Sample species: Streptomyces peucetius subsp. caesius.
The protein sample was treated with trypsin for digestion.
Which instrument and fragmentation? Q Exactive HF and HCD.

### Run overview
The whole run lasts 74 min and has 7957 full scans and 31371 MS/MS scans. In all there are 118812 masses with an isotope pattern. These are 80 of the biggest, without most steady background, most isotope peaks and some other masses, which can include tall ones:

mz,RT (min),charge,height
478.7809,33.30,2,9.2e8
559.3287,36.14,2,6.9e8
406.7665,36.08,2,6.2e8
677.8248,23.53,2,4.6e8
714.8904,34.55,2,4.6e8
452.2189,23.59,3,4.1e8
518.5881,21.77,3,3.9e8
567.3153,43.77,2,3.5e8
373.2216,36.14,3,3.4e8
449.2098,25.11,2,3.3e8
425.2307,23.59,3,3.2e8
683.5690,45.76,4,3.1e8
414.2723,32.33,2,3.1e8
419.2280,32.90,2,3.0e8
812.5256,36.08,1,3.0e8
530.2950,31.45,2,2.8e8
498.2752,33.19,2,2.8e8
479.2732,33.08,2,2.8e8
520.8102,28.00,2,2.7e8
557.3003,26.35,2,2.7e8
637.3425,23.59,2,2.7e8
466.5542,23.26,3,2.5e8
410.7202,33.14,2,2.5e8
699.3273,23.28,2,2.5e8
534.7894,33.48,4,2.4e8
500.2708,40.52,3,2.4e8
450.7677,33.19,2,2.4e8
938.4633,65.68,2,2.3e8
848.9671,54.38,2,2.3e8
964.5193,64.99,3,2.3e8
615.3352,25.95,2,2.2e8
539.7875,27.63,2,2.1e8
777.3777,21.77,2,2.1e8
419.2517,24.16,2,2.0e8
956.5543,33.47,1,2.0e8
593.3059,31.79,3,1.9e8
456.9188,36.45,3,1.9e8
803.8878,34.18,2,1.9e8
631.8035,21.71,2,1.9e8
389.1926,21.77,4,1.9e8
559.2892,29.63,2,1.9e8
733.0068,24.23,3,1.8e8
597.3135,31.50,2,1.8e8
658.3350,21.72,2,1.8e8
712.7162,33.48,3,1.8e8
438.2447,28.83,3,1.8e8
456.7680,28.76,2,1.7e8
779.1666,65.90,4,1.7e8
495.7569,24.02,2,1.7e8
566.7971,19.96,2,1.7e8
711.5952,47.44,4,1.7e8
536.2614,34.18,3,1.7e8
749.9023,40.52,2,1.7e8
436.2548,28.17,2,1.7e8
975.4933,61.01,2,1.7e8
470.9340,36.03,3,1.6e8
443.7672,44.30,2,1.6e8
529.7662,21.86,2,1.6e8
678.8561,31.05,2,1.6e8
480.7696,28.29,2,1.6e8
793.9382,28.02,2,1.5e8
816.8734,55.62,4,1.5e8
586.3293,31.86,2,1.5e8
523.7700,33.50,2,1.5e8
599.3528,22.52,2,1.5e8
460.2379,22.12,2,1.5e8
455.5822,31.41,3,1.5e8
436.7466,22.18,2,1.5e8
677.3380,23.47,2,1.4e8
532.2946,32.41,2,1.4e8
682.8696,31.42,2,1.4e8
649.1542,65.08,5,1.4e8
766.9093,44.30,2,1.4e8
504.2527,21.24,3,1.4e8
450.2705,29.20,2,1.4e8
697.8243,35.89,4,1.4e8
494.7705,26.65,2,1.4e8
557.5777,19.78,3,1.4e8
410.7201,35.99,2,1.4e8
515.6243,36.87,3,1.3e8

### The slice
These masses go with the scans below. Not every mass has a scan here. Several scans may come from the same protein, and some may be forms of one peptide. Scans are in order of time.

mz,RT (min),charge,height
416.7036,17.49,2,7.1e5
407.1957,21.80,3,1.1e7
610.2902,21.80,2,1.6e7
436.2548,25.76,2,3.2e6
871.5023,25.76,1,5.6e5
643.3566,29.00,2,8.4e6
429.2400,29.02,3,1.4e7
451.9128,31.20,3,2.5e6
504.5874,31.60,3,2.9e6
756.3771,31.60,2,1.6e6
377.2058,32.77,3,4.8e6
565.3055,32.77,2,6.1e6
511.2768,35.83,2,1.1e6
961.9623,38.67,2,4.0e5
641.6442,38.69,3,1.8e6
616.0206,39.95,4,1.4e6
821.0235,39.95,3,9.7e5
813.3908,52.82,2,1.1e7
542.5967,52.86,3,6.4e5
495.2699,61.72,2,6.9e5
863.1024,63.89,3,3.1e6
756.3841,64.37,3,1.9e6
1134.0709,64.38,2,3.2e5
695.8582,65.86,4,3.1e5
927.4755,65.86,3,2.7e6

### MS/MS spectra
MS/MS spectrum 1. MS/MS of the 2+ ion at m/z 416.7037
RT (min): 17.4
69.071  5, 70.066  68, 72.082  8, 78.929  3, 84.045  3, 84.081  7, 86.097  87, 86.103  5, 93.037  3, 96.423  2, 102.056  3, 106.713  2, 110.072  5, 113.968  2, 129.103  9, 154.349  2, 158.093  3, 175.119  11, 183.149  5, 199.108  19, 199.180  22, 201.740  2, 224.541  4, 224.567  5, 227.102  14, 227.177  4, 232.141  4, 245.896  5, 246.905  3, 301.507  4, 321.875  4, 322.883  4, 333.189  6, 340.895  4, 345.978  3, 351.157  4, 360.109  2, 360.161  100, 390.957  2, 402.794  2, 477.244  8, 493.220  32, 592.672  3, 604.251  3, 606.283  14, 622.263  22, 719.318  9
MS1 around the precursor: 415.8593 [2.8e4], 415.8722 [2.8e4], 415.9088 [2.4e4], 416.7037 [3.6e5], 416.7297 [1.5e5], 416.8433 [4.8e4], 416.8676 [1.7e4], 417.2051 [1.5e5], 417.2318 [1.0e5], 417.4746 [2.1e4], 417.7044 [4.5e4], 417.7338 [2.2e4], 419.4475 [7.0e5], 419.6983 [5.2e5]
Assignment: IPEC(cam)TGR
Confidence: 99%
Alternatives: none in contention
Ion assignments: 360.16 -> y6++ | 86.10 -> imm(L/I) | 70.07 -> imm(P) | 493.22 -> y4 | 622.26 -> y5 | 199.11 -> internal PE-CO | 227.10 -> internal PE | 175.12 -> y1 | 719.32 -> y6 | 333.19 -> y3 | 183.15 -> a2 | 351.16 -> y6-H2O++ | 232.14 -> y2 | 102.06 -> imm(E) | 604.25 -> y5-H2O | 158.09 -> y1-NH3 | 84.05 -> imm(E-H2O)

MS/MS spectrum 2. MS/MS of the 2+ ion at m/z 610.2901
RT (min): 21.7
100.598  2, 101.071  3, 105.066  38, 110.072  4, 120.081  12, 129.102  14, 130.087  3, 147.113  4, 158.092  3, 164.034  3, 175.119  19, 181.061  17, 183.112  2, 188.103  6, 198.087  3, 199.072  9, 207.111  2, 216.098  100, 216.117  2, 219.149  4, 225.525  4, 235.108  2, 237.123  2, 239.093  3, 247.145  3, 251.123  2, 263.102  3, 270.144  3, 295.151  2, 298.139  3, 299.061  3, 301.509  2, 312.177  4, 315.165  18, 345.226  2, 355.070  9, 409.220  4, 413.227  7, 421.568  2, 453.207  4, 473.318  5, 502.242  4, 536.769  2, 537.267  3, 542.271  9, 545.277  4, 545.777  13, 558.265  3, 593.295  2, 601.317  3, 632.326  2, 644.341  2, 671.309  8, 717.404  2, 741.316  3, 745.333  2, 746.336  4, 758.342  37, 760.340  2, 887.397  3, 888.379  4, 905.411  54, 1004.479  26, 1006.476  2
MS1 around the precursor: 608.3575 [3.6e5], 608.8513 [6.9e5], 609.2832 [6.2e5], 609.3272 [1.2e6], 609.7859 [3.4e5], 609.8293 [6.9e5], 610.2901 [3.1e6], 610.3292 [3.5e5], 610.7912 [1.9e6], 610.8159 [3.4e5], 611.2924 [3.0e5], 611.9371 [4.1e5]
Assignment: SQVFSEETHR
Confidence: 99%
Alternatives: none in contention
Ion assignments: 216.10 -> b2 | 905.41 -> y7 | 758.34 -> y6 | 1004.48 -> y8 | 175.12 -> y1 | 315.17 -> b3 | 120.08 -> imm(F) | 542.27 -> y4 | 199.07 -> b2-NH3 | 671.31 -> y5 | 413.23 -> y3 | 188.10 -> a2 | 219.15 -> internal VF-CO | 453.21 -> y7++ | 312.18 -> y2 | 888.38 -> y7-NH3 | 110.07 -> imm(H) | 158.09 -> y1-NH3 | 101.07 -> imm(Q) | 298.14 -> b3-NH3 | 198.09 -> b2-H2O | 558.27 -> y9-NH3++ | 741.32 -> y6-NH3 | 887.40 -> y7-H2O | 247.15 -> internal VF | 207.11 -> internal FS-CO | 235.11 -> internal FS | 295.15 -> y2-NH3

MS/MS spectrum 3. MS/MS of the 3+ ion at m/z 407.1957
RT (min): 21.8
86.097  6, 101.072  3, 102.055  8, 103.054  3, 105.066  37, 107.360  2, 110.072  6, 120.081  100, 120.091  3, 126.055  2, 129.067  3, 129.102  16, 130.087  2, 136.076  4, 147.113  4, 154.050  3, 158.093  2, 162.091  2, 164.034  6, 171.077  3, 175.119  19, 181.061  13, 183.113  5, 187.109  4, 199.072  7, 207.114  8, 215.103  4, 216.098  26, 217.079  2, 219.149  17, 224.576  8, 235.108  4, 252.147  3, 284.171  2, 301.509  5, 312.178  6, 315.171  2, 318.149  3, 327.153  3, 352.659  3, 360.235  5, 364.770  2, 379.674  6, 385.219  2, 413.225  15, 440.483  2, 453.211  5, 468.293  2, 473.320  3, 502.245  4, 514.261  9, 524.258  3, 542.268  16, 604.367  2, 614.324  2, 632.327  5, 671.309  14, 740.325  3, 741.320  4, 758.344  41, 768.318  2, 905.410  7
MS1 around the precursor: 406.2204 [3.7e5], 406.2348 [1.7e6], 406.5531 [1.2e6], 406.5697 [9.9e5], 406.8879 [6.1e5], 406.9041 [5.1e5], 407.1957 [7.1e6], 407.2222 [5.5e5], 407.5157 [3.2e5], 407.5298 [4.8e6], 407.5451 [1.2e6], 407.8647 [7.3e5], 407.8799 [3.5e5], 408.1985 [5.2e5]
The same neutral mass as scan 2, in a different charge state and at about the same time. Recurring here: that scan's y1, y2, y3, y4, y5, y6, y7 and y7++.
Assignment: SQVFSEETHR
Confidence: 99%
Alternatives: none in contention
Ion assignments: 120.08 -> imm(F) | 758.34 -> y6 | 216.10 -> b2 | 175.12 -> y1 | 542.27 -> y4 | 413.23 -> y3 | 671.31 -> y5 | 207.11 -> y3++ | 102.06 -> imm(E) | 905.41 -> y7 | 199.07 -> b2-NH3 | 312.18 -> y2 | 379.67 -> y6++ | 110.07 -> imm(H) | 453.21 -> y7++ | 235.11 -> internal FS | 741.32 -> y6-NH3 | 327.15 -> y5-H2O++ | 524.26 -> y4-H2O | 101.07 -> imm(Q) | 740.33 -> y6-H2O | 158.09 -> y1-NH3

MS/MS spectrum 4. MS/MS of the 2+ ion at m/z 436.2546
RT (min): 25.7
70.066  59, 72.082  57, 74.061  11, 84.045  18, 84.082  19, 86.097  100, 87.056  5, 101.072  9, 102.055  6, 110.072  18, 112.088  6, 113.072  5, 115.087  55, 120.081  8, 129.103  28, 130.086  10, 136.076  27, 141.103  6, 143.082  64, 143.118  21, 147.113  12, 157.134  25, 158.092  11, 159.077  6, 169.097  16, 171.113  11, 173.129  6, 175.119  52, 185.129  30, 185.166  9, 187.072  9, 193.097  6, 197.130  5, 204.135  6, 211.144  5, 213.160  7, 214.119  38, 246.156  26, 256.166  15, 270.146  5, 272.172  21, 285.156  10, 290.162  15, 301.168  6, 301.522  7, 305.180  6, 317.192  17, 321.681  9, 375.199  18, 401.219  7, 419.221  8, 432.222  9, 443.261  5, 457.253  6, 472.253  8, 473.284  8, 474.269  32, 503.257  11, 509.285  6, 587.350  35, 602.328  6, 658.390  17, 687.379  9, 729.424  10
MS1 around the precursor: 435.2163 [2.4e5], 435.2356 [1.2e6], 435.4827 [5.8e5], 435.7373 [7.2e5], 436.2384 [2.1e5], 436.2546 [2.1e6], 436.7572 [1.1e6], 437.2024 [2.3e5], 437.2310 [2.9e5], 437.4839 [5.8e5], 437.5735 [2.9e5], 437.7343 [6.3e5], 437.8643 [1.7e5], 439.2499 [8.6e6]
Assignment: AAAALVEAR
Confidence: 99%
Alternatives: none in contention
Ion assignments: 86.10 -> imm(L/I) | 143.08 -> b2 | 72.08 -> imm(V) | 115.09 -> a2 | 175.12 -> y1 | 214.12 -> b3 | 587.35 -> y5 | 474.27 -> y4 | 185.13 -> internal AL | 246.16 -> y2 | 157.13 -> internal AL-CO | 375.20 -> y3 | 84.05 -> imm(E-H2O) | 658.39 -> y6 | 256.17 -> internal AAL | 158.09 -> y1-NH3 | 729.42 -> y7 | 285.16 -> b4 | 185.17 -> internal LV-CO | 213.16 -> internal LV | 112.09 -> imm(R-NH3) | 102.06 -> imm(E)

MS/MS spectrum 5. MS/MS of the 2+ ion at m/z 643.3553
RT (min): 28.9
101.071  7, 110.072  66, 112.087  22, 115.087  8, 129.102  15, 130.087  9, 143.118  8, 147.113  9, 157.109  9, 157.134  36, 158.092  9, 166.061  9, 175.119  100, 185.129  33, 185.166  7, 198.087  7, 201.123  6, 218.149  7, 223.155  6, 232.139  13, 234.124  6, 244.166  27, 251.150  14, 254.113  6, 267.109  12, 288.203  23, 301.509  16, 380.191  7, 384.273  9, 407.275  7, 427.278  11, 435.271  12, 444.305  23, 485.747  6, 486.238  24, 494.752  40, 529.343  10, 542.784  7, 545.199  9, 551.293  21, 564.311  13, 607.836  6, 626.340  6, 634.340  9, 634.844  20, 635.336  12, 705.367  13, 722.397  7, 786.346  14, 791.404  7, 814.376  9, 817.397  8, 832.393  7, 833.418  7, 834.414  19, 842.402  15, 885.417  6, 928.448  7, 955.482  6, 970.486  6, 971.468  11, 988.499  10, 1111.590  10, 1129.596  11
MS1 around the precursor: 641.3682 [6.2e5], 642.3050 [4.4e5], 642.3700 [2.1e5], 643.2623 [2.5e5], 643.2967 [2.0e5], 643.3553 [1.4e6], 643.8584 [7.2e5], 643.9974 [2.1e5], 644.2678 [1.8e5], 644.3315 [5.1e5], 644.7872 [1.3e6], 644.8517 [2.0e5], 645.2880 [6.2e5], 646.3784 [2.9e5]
Assignment: AIIHEYDLRR
Confidence: 99%
Alternatives: none in contention
Ion assignments: 175.12 -> y1 | 110.07 -> imm(H) | 494.75 -> y7++ | 157.13 -> a2 | 185.13 -> b2 | 486.24 -> y7-NH3++ | 444.31 -> y3 | 112.09 -> imm(R-NH3) | 551.29 -> y8++ | 634.84 -> parent-NH3++ | 834.41 -> y6-NH3 | 842.40 -> b7 | 251.15 -> internal IH | 705.37 -> y5-NH3 | 564.31 -> b5 | 267.11 -> internal HE | 435.27 -> b4 | 427.28 -> y3-NH3 | 971.47 -> y7-NH3 | 1111.59 -> b9 | 988.50 -> y7 | 545.20 -> internal HEYD | 157.11 -> y1-H2O | 158.09 -> y1-NH3 | 380.19 -> internal IHE | 833.42 -> y6-H2O | 542.78 -> y8-NH3++ | 722.40 -> y5 | 407.28 -> a4 | 955.48 -> b8 | 485.75 -> y7-H2O++ | 223.16 -> internal IH-CO | 970.49 -> y7-H2O | 607.84 -> y9++

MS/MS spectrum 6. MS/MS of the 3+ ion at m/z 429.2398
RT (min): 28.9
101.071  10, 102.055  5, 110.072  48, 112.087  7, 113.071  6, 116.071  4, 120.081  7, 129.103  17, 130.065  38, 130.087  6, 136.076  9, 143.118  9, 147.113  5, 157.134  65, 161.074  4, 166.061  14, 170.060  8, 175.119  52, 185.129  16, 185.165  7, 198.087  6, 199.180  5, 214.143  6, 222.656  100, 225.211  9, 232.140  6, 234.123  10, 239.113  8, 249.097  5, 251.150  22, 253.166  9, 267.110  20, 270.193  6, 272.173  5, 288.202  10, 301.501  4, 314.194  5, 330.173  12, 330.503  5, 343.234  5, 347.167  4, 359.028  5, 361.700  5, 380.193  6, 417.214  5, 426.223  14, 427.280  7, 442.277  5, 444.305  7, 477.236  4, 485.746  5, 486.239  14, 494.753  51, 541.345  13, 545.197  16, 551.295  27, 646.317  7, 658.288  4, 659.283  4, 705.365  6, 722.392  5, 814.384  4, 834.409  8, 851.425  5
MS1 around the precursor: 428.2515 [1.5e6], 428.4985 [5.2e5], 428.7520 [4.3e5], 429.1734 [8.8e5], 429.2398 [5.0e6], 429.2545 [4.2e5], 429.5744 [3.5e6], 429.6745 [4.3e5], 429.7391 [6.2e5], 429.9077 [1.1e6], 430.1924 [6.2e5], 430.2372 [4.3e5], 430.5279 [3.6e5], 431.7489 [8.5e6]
Same neutral mass as scan 5, in a different charge state and at about the same time. The peaks in common include scan 5's b2, y1, y3, y5, y7++ and y8++.
Assignment: AIIHEYDLRR
Confidence: 99%
Alternatives: none in contention
Ion assignments: 222.66 -> y3++ | 157.13 -> a2 | 175.12 -> y1 | 494.75 -> y7++ | 110.07 -> imm(H) | 551.30 -> y8++ | 251.15 -> internal IH | 267.11 -> internal HE | 185.13 -> b2 | 545.20 -> internal HEYD | 486.24 -> y7-NH3++ | 426.22 -> y6++ | 330.17 -> y7+++ | 136.08 -> imm(Y) | 834.41 -> y6-NH3 | 239.11 -> internal HE-CO | 112.09 -> imm(R-NH3) | 427.28 -> y3-NH3 | 444.31 -> y3 | 380.19 -> internal IHE | 270.19 -> internal LR | 214.14 -> y3-NH3++ | 705.37 -> y5-NH3 | 722.39 -> y5 | 249.10 -> internal HE-H2O | 314.19 -> y2-NH3 | 485.75 -> y7-H2O++ | 417.21 -> y6-H2O++ | 361.70 -> y5++ | 102.06 -> imm(E)

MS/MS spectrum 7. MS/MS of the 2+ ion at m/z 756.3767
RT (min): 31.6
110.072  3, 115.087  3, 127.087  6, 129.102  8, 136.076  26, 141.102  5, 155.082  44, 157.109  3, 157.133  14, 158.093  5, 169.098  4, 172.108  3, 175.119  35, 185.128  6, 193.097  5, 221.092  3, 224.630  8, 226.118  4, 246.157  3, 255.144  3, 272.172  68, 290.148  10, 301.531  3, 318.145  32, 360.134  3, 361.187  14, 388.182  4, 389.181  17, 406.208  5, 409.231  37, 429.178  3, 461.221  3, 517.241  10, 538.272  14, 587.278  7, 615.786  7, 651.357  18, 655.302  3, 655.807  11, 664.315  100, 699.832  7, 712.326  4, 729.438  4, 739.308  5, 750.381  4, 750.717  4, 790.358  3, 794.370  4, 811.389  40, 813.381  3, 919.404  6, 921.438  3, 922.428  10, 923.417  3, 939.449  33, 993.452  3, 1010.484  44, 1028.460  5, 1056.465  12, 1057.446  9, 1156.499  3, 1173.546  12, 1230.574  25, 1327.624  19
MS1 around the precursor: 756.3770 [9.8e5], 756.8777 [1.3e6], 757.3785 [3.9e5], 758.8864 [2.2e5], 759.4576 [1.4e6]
Assignment: LAPGYAQC(cam)LEHPR
Confidence: 99%
Alternatives: none in contention
Ion assignments: 664.32 -> y11++ | 272.17 -> y2 | 1010.48 -> y8 | 155.08 -> internal PG | 811.39 -> y6 | 409.23 -> y3 | 175.12 -> y1 | 939.45 -> y7 | 318.15 -> internal PGY | 136.08 -> imm(Y) | 1230.57 -> y10 | 1327.62 -> y11 | 651.36 -> y5 | 389.18 -> internal APGY | 157.13 -> a2 | 538.27 -> y4 | 1173.55 -> y9 | 655.81 -> y11-NH3++ | 922.43 -> y7-NH3 | 517.24 -> internal PGYAQ | 615.79 -> y10++ | 587.28 -> y9++ | 699.83 -> y12++ | 127.09 -> internal PG-CO | 185.13 -> b2 | 193.10 -> internal GY-CO | 141.10 -> internal AP-CO | 158.09 -> y1-NH3 | 169.10 -> internal AP | 226.12 -> internal APG | 993.45 -> y8-NH3 | 255.14 -> y2-NH3 | 921.44 -> y7-H2O | 110.07 -> imm(H) | 157.11 -> y1-H2O | 461.22 -> y7-H2O++ | 221.09 -> internal GY | 360.13 -> internal AQC(cam)

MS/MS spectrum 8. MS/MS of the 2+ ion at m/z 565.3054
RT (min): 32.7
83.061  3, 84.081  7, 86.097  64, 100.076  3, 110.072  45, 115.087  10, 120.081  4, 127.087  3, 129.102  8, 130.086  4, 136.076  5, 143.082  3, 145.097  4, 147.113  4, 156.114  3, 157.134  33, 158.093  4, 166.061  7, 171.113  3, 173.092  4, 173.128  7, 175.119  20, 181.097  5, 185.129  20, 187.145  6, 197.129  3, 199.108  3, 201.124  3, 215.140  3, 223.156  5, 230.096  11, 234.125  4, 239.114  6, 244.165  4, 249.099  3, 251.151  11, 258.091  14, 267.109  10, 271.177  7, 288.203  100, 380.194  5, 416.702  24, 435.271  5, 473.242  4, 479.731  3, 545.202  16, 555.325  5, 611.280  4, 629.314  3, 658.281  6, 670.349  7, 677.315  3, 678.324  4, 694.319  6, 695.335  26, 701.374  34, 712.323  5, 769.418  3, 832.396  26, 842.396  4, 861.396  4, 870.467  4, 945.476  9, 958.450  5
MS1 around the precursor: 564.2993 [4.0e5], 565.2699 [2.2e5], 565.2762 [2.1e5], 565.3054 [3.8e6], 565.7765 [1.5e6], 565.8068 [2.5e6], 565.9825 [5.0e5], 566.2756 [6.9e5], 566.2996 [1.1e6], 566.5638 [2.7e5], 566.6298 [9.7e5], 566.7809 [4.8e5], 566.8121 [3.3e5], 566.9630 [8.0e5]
Relative to scan 5, this peptide measures about 156.10 Da lighter. Recurring here: that scan's b2, b4, b7 and y1. Moved by the same mass, divided by the ion's charge: that scan's y3 to 288.20 (y2 here), y7 to 832.40 (y6 here), y7++ to 416.70 (y6++ here), y8++ to 473.24 (y7++ here).
Assignment: AIIHEYDLR
Confidence: 99%
Alternatives: none in contention
Ion assignments: 288.20 -> y2 | 86.10 -> imm(L/I) | 110.07 -> imm(H) | 157.13 -> a2 | 832.40 -> y6 | 695.34 -> y5 | 416.70 -> y6++ | 175.12 -> y1 | 185.13 -> b2 | 545.20 -> internal HEYD | 251.15 -> internal IH | 267.11 -> internal HE | 945.48 -> y7 | 271.18 -> y2-NH3 | 239.11 -> internal HE-CO | 435.27 -> b4 | 136.08 -> imm(Y) | 223.16 -> internal IH-CO | 380.19 -> internal IHE | 158.09 -> y1-NH3 | 842.40 -> b7 | 473.24 -> y7++ | 249.10 -> internal HE-H2O

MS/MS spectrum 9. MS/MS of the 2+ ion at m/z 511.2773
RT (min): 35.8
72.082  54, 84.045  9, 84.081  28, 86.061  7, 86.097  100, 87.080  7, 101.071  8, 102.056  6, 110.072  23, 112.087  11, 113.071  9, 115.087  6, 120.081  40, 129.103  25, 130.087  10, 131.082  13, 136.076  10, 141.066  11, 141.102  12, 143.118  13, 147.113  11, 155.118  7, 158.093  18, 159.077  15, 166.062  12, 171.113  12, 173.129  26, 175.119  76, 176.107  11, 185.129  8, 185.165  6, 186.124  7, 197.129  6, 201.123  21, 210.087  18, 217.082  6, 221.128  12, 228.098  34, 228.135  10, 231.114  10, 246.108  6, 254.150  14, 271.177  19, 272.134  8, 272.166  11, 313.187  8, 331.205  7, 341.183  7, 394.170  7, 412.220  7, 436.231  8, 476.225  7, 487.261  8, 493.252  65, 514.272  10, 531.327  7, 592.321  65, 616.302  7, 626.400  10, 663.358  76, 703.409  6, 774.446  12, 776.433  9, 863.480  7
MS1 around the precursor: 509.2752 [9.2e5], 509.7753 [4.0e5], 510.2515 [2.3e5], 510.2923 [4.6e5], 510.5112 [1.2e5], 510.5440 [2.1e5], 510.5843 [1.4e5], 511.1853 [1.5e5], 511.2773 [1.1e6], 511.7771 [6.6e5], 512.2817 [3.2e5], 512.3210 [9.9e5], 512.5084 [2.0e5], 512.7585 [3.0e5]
Assignment: GTSLAVGFNR
Confidence: 99%
Alternatives: none in contention
Ion assignments: 86.10 -> imm(L/I) | 175.12 -> y1 | 663.36 -> y6 | 493.25 -> y4 | 592.32 -> y5 | 72.08 -> imm(V) | 120.08 -> imm(F) | 228.10 -> b3-H2O | 173.13 -> internal SL-CO | 201.12 -> internal SL | 158.09 -> y1-NH3 | 159.08 -> b2 | 143.12 -> internal AV-CO | 131.08 -> a2 | 171.11 -> internal AV | 112.09 -> imm(R-NH3) | 141.07 -> b2-H2O | 228.14 -> internal AVG | 185.13 -> internal LA | 436.23 -> y3 | 272.13 -> y2-NH3 | 476.23 -> y4-NH3 | 863.48 -> y8 | 341.18 -> b4-H2O | 412.22 -> b5-H2O | 246.11 -> b3

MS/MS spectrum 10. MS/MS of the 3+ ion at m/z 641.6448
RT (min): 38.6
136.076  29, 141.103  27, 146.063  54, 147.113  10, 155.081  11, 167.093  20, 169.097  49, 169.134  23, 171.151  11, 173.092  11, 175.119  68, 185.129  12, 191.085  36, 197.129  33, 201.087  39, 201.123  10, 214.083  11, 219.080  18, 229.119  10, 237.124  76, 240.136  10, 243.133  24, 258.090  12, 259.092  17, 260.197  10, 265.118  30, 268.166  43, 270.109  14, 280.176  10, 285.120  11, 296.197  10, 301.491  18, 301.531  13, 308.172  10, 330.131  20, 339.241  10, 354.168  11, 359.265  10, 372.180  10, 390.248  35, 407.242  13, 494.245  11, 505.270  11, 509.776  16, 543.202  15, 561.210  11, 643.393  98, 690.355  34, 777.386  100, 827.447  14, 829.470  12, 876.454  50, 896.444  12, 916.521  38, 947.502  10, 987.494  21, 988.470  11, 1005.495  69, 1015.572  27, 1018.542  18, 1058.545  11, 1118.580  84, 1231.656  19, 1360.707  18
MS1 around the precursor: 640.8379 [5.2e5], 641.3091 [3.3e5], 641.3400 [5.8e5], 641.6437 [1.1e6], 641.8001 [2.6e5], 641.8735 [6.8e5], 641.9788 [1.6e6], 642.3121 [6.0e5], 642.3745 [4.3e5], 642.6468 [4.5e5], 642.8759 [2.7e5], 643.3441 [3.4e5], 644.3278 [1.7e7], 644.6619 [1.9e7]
Assignment: MSGSAEEILEVSGQDSKR
Confidence: 99%
Alternatives: none in contention
Ion assignments: 777.39 -> y7 | 1118.58 -> y10 | 1005.50 -> y9 | 175.12 -> y1 | 876.45 -> y8 | 191.09 -> a2 | 390.25 -> y3 | 690.36 -> y6 | 987.49 -> y9-H2O | 330.13 -> internal AEE | 1231.66 -> y11 | 219.08 -> b2 | 1360.71 -> y12 | 896.44 -> y17++ | 258.09 -> b3-H2O | 988.47 -> y9-NH3 | 494.25 -> y9-H2O++ | 505.27 -> y4

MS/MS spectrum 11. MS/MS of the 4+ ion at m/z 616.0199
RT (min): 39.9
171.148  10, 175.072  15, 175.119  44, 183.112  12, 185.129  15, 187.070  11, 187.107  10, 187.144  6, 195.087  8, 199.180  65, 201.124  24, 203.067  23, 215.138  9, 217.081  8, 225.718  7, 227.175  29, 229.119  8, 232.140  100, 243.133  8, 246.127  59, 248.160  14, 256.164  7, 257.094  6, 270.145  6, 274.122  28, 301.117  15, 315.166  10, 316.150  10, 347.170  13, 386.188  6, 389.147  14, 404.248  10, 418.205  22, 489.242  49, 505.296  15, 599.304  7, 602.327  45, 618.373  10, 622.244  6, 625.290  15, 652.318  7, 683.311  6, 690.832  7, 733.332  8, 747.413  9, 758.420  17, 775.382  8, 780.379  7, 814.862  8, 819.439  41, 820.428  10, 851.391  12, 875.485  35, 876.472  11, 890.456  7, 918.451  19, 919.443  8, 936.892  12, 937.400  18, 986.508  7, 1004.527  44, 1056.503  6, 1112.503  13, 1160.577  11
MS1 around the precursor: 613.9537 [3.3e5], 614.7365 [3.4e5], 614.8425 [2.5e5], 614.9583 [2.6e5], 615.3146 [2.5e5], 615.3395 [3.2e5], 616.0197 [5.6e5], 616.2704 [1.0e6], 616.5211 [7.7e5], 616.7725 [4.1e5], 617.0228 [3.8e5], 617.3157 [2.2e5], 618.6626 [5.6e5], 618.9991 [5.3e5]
Assignment: SDLC(cam)LDEYTDHGHC(cam)GVLAADGR
Confidence: 99%
Alternatives: none in contention
Ion assignments: 232.14 -> y2 | 489.24 -> y5 | 602.33 -> y6 | 175.12 -> y1 | 203.07 -> b2 | 418.21 -> y4 | 918.45 -> y9 | 937.40 -> y17++ 13C | 758.42 -> y8 | 625.29 -> y12++ | 175.07 -> a2 | 389.15 -> internal DLC(cam) | 347.17 -> y3 | 936.89 -> y17++ | 316.15 -> b3 | 733.33 -> y14++ | 814.86 -> y15++ | 256.16 -> internal LAA

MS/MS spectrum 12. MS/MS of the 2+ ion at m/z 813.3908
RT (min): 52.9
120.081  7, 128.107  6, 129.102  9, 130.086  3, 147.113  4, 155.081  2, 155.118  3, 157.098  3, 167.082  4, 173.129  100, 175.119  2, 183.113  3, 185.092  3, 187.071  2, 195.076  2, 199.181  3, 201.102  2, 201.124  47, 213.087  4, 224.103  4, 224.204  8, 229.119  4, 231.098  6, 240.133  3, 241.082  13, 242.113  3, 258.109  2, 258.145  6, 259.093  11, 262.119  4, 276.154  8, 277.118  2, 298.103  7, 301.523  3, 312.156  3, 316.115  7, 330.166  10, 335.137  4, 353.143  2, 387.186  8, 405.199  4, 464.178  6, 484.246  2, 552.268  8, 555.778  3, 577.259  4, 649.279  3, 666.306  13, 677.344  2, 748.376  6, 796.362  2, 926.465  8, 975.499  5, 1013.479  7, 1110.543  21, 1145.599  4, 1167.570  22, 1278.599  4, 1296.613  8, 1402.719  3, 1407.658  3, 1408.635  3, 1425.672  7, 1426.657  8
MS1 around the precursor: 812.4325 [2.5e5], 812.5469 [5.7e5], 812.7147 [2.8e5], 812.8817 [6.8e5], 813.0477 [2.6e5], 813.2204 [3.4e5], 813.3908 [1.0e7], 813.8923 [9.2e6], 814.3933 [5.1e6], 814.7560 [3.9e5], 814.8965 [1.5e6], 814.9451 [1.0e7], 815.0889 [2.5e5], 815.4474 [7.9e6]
Assignment: TVEEGPSLFNFEEK
Confidence: 99%
Alternatives: none in contention
Ion assignments: 173.13 -> a2 | 201.12 -> b2 | 1167.57 -> y10 | 1110.54 -> y9 | 666.31 -> y5 | 241.08 -> internal EE-H2O | 259.09 -> internal EE | 330.17 -> b3 | 129.10 -> y1-H2O | 387.19 -> y3-H2O | 926.47 -> y7 | 276.15 -> y2 | 552.27 -> y4 | 1296.61 -> y11 | 120.08 -> imm(F) | 298.10 -> internal EEG-H2O | 316.12 -> internal EEG | 231.10 -> internal EE-CO | 258.15 -> y2-H2O | 262.12 -> internal FN | 405.20 -> y3 | 167.08 -> internal PS-H2O | 1278.60 -> y11-H2O | 147.11 -> y1 | 224.10 -> internal GPS-H2O | 229.12 -> internal VE | 183.11 -> b2-H2O | 157.10 -> internal PS-CO | 312.16 -> b3-H2O | 130.09 -> y1-NH3 | 1408.64 -> y12-NH3 | 242.11 -> internal GPS | 649.28 -> y5-NH3 | 555.78 -> y9++ | 185.09 -> internal PS | 187.07 -> internal EG | 155.08 -> internal GP | 277.12 -> internal FE

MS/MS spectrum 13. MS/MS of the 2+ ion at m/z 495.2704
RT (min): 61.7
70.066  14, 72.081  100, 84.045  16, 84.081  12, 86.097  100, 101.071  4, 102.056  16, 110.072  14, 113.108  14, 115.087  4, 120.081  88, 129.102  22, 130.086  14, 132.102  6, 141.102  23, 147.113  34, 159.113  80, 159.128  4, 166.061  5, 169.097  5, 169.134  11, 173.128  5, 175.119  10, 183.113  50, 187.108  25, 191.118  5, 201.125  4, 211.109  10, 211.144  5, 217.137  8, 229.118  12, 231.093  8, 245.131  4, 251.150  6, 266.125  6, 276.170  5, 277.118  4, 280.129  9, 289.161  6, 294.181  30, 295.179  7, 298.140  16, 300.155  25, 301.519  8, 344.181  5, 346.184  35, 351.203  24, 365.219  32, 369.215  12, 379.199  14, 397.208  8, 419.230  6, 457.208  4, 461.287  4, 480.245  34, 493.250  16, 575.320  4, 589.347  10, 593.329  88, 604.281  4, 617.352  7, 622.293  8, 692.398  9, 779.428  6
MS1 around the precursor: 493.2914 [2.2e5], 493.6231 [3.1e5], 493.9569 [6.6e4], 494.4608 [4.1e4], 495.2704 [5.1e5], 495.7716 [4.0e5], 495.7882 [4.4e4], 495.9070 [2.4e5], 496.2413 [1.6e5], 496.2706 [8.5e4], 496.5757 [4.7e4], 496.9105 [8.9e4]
Assignment: (pyro)-QVSVLDAFK
Confidence: 99%
Alternatives: none in contention
Ion assignments: 72.08 -> imm(V) | 86.10 -> imm(L/I) | 593.33 -> y5 | 120.08 -> imm(F) | 159.11 -> internal VS-CO | 183.11 -> a2 | 147.11 -> y1 | 480.25 -> y4 | 365.22 -> y3 | 294.18 -> y2 | 187.11 -> internal VS | 300.16 -> internal LDA | 129.10 -> y1-H2O | 298.14 -> b3 | 84.05 -> a1 | 130.09 -> y1-NH3 | 379.20 -> b4-H2O | 84.08 -> imm(K-NH3) | 229.12 -> internal LD | 369.22 -> a4 | 211.11 -> b2 | 692.40 -> y6 | 280.13 -> b3-H2O | 397.21 -> b4 | 779.43 -> y7 | 169.10 -> internal VS-H2O | 276.17 -> y2-H2O | 101.07 -> imm(Q) | 201.13 -> internal LD-CO | 575.32 -> y5-H2O

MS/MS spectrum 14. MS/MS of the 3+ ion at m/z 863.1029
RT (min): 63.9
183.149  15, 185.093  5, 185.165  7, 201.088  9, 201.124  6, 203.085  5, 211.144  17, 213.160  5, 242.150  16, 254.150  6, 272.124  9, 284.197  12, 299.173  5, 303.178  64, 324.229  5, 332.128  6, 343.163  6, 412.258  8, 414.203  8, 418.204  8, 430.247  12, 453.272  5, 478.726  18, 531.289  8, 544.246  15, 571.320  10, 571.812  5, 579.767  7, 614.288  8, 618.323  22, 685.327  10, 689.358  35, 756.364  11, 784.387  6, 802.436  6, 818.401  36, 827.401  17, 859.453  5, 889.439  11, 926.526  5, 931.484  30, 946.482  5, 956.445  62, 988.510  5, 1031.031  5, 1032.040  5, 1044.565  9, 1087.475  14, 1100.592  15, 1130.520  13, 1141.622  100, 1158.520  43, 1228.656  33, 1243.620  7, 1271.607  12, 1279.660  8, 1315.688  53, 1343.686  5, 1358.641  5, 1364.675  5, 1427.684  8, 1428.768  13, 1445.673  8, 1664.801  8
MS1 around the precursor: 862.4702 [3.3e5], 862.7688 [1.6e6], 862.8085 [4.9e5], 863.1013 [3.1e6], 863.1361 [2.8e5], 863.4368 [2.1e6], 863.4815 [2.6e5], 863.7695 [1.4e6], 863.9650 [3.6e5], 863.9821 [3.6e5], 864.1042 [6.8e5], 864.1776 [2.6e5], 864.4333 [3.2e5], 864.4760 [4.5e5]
Assignment: GDDRAVAAAEMAISSPLLEASIDGAR picked at isotope +1
Confidence: 99%
Alternatives: none in contention
Ion assignments: 1141.62 -> y11 | 303.18 -> y3 | 956.45 -> b10 | 1315.69 -> y13 | 1158.52 -> b12 | 818.40 -> y8 | 689.36 -> y7 | 1228.66 -> y12 | 931.48 -> y9 | 618.32 -> y6 | 478.73 -> b10++ | 211.14 -> internal PL | 827.40 -> b9 | 242.15 -> internal AVA | 544.25 -> b11++ | 183.15 -> internal PL-CO | 1087.48 -> b11 | 1428.77 -> y14 | 1130.52 -> a12 | 1271.61 -> b13 | 756.36 -> b8 | 685.33 -> b7 | 571.32 -> y11++ | 1044.57 -> y10 | 201.09 -> internal AE | 272.12 -> internal AAE | 614.29 -> b6 | 531.29 -> y5 | 1445.67 -> b15 | 418.20 -> y4 | 414.20 -> b9++ | 579.77 -> b12++ | 343.16 -> b7++ | 332.13 -> internal AEM | 201.12 -> internal IS | 1358.64 -> b14 | 324.23 -> internal PLL | 185.09 -> internal SP | 453.27 -> internal PLLE | 203.09 -> internal MA

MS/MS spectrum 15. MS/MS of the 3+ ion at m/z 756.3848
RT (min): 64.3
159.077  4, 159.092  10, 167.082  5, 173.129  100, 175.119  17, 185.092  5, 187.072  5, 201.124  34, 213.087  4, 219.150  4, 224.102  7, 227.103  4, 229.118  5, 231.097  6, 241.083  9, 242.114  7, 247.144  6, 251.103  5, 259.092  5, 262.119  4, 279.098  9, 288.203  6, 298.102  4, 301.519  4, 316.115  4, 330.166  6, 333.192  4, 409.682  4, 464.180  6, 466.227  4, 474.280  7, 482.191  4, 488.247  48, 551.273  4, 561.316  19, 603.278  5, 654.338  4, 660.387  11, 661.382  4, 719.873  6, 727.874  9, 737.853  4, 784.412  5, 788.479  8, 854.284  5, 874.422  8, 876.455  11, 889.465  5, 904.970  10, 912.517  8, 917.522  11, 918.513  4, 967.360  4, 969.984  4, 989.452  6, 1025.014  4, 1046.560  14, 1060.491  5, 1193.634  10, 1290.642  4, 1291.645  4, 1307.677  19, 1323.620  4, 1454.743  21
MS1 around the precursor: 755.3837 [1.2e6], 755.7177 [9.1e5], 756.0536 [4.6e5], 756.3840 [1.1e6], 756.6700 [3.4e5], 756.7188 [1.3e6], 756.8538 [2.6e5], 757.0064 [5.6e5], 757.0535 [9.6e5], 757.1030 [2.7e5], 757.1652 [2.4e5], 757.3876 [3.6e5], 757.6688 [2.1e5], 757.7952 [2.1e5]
Compared with scan 12, this peptide measures about 641.37 Da heavier. The peaks in common include scan 12's b2 and b3. Moved by the same mass: that scan's y1 to 788.48 (y6 here), y2 to 917.52 (y7 here), y3 to 1046.56 (y8 here), y4 to 1193.63 (y9 here), y5 to 1307.68 (y10 here).
Assignment: TVEEGPSLFNFEEKVSWLR
Confidence: 99%
Alternatives: none in contention
Ion assignments: 173.13 -> a2 | 201.12 -> b2 | 1454.74 -> y11 | 561.32 -> y4 | 1307.68 -> y10 | 175.12 -> y1 | 1046.56 -> y8 | 876.46 -> y14++ | 660.39 -> y5 | 917.52 -> y7 | 904.97 -> y15++ | 1193.63 -> y9 | 159.09 -> imm(W) | 241.08 -> internal EE-H2O | 727.87 -> y11++ | 788.48 -> y6 | 224.10 -> internal GPS-H2O | 474.28 -> y3 | 242.11 -> internal GPS | 231.10 -> internal EE-CO | 330.17 -> b3 | 288.20 -> y2 | 229.12 -> internal VE | 784.41 -> y12++ | 167.08 -> internal PS-H2O | 185.09 -> internal PS | 259.09 -> internal EE | 187.07 -> internal EG | 1291.65 -> y10-NH3 13C | 1290.64 -> y10-NH3 | 316.12 -> internal EEG | 159.08 -> internal EG-CO | 298.10 -> internal EEG-H2O | 1025.01 -> y17-H2O++ | 654.34 -> y10++ | 262.12 -> internal FN

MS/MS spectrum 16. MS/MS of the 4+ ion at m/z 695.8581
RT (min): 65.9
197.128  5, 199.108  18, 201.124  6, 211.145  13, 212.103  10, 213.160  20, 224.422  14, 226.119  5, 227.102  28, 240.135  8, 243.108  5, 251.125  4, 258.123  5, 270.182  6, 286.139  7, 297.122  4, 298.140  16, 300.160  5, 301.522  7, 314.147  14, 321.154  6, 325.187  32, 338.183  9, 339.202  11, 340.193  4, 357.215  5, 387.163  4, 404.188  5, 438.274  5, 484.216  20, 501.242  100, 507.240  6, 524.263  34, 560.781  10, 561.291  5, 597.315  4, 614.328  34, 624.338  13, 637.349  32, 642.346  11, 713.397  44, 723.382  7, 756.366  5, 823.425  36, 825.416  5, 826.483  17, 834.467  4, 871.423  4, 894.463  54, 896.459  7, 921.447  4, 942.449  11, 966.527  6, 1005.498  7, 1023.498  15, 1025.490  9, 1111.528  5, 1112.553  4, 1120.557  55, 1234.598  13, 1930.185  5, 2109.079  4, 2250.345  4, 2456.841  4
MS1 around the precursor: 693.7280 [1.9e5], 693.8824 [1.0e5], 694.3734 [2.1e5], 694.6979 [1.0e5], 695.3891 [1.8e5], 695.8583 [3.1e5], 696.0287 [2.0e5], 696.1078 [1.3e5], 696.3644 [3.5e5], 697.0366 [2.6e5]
Assignment: ANQAEDGIAELREEVDTLIVIPNDR
Confidence: 90%
Alternatives: none in contention
Ion assignments: 501.24 -> y4 | 713.40 -> y6 | 614.33 -> y5 | 325.19 -> internal IPN | 484.22 -> y4-NH3 | 826.48 -> y7 | 314.15 -> b3 | 286.14 -> internal DGI | 404.19 -> y3 | 387.16 -> y3-NH3 | 297.12 -> b3-NH3 | 251.13 -> y4++

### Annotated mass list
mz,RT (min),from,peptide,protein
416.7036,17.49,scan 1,IPEC(cam)TGR,DUF4287 domain-containing protein (A0ABY6I9V4)
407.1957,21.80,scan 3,SQVFSEETHR,DUF4287 domain-containing protein (A0ABY6I9V4)
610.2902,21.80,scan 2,SQVFSEETHR,DUF4287 domain-containing protein (A0ABY6I9V4)
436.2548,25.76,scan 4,AAAALVEAR,-
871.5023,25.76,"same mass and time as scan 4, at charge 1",AAAALVEAR,-
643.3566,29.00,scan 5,AIIHEYDLRR,DUF4287 domain-containing protein (A0ABY6I9V4)
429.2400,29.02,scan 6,AIIHEYDLRR,DUF4287 domain-containing protein (A0ABY6I9V4)
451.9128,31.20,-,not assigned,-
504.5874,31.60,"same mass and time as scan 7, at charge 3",LAPGYAQC(cam)LEHPR,Gfo/Idh/MocA family oxidoreductase (A0ABY6I4L9)
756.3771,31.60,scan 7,LAPGYAQC(cam)LEHPR,Gfo/Idh/MocA family oxidoreductase (A0ABY6I4L9)
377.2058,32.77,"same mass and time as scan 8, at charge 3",AIIHEYDLR,DUF4287 domain-containing protein (A0ABY6I9V4)
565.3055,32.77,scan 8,AIIHEYDLR,DUF4287 domain-containing protein (A0ABY6I9V4)
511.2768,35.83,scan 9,GTSLAVGFNR,Gfo/Idh/MocA family oxidoreductase (A0ABY6I4L9)
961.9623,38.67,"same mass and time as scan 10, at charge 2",MSGSAEEILEVSGQDSKR,Gfo/Idh/MocA family oxidoreductase (A0ABY6I4L9)
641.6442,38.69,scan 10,MSGSAEEILEVSGQDSKR,Gfo/Idh/MocA family oxidoreductase (A0ABY6I4L9)
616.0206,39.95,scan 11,SDLC(cam)LDEYTDHGHC(cam)GVLAADGR,-
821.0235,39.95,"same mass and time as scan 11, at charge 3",SDLC(cam)LDEYTDHGHC(cam)GVLAADGR,-
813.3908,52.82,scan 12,TVEEGPSLFNFEEK,DUF4287 domain-containing protein (A0ABY6I9V4)
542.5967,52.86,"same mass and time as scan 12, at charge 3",TVEEGPSLFNFEEK,DUF4287 domain-containing protein (A0ABY6I9V4)
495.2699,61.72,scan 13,(pyro)-QVSVLDAFK,ftsZ
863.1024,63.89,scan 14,GDDRAVAAAEMAISSPLLEASIDGAR picked at isotope +1,ftsZ
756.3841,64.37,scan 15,TVEEGPSLFNFEEKVSWLR,DUF4287 domain-containing protein (A0ABY6I9V4)
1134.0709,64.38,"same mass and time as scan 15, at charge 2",TVEEGPSLFNFEEKVSWLR,DUF4287 domain-containing protein (A0ABY6I9V4)
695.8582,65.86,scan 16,ANQAEDGIAELREEVDTLIVIPNDR,ftsZ
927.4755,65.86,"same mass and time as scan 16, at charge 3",ANQAEDGIAELREEVDTLIVIPNDR,ftsZ

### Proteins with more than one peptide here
- Scans 1, 2, 3, 5, 6, 8, 12 and 15: 6 peptides of DUF4287 domain-containing protein (OGH68_14180, A0ABY6I9V4). These scans cover residues 2-11, 17-23, 31-49 and 61-70 of its 76 residues.
- Scans 7, 9 and 10: 3 peptides of Gfo/Idh/MocA family oxidoreductase (OGH68_05350, A0ABY6I4L9). These scans cover residues 114-123, 125-137 and 211-228 of its 301 residues.
- Scans 13, 14 and 16: 3 peptides of Cell division protein FtsZ (ftsZ, A0ABY6I3R2). These scans cover residues 141-165, 173-181 and 230-255 of its 404 residues.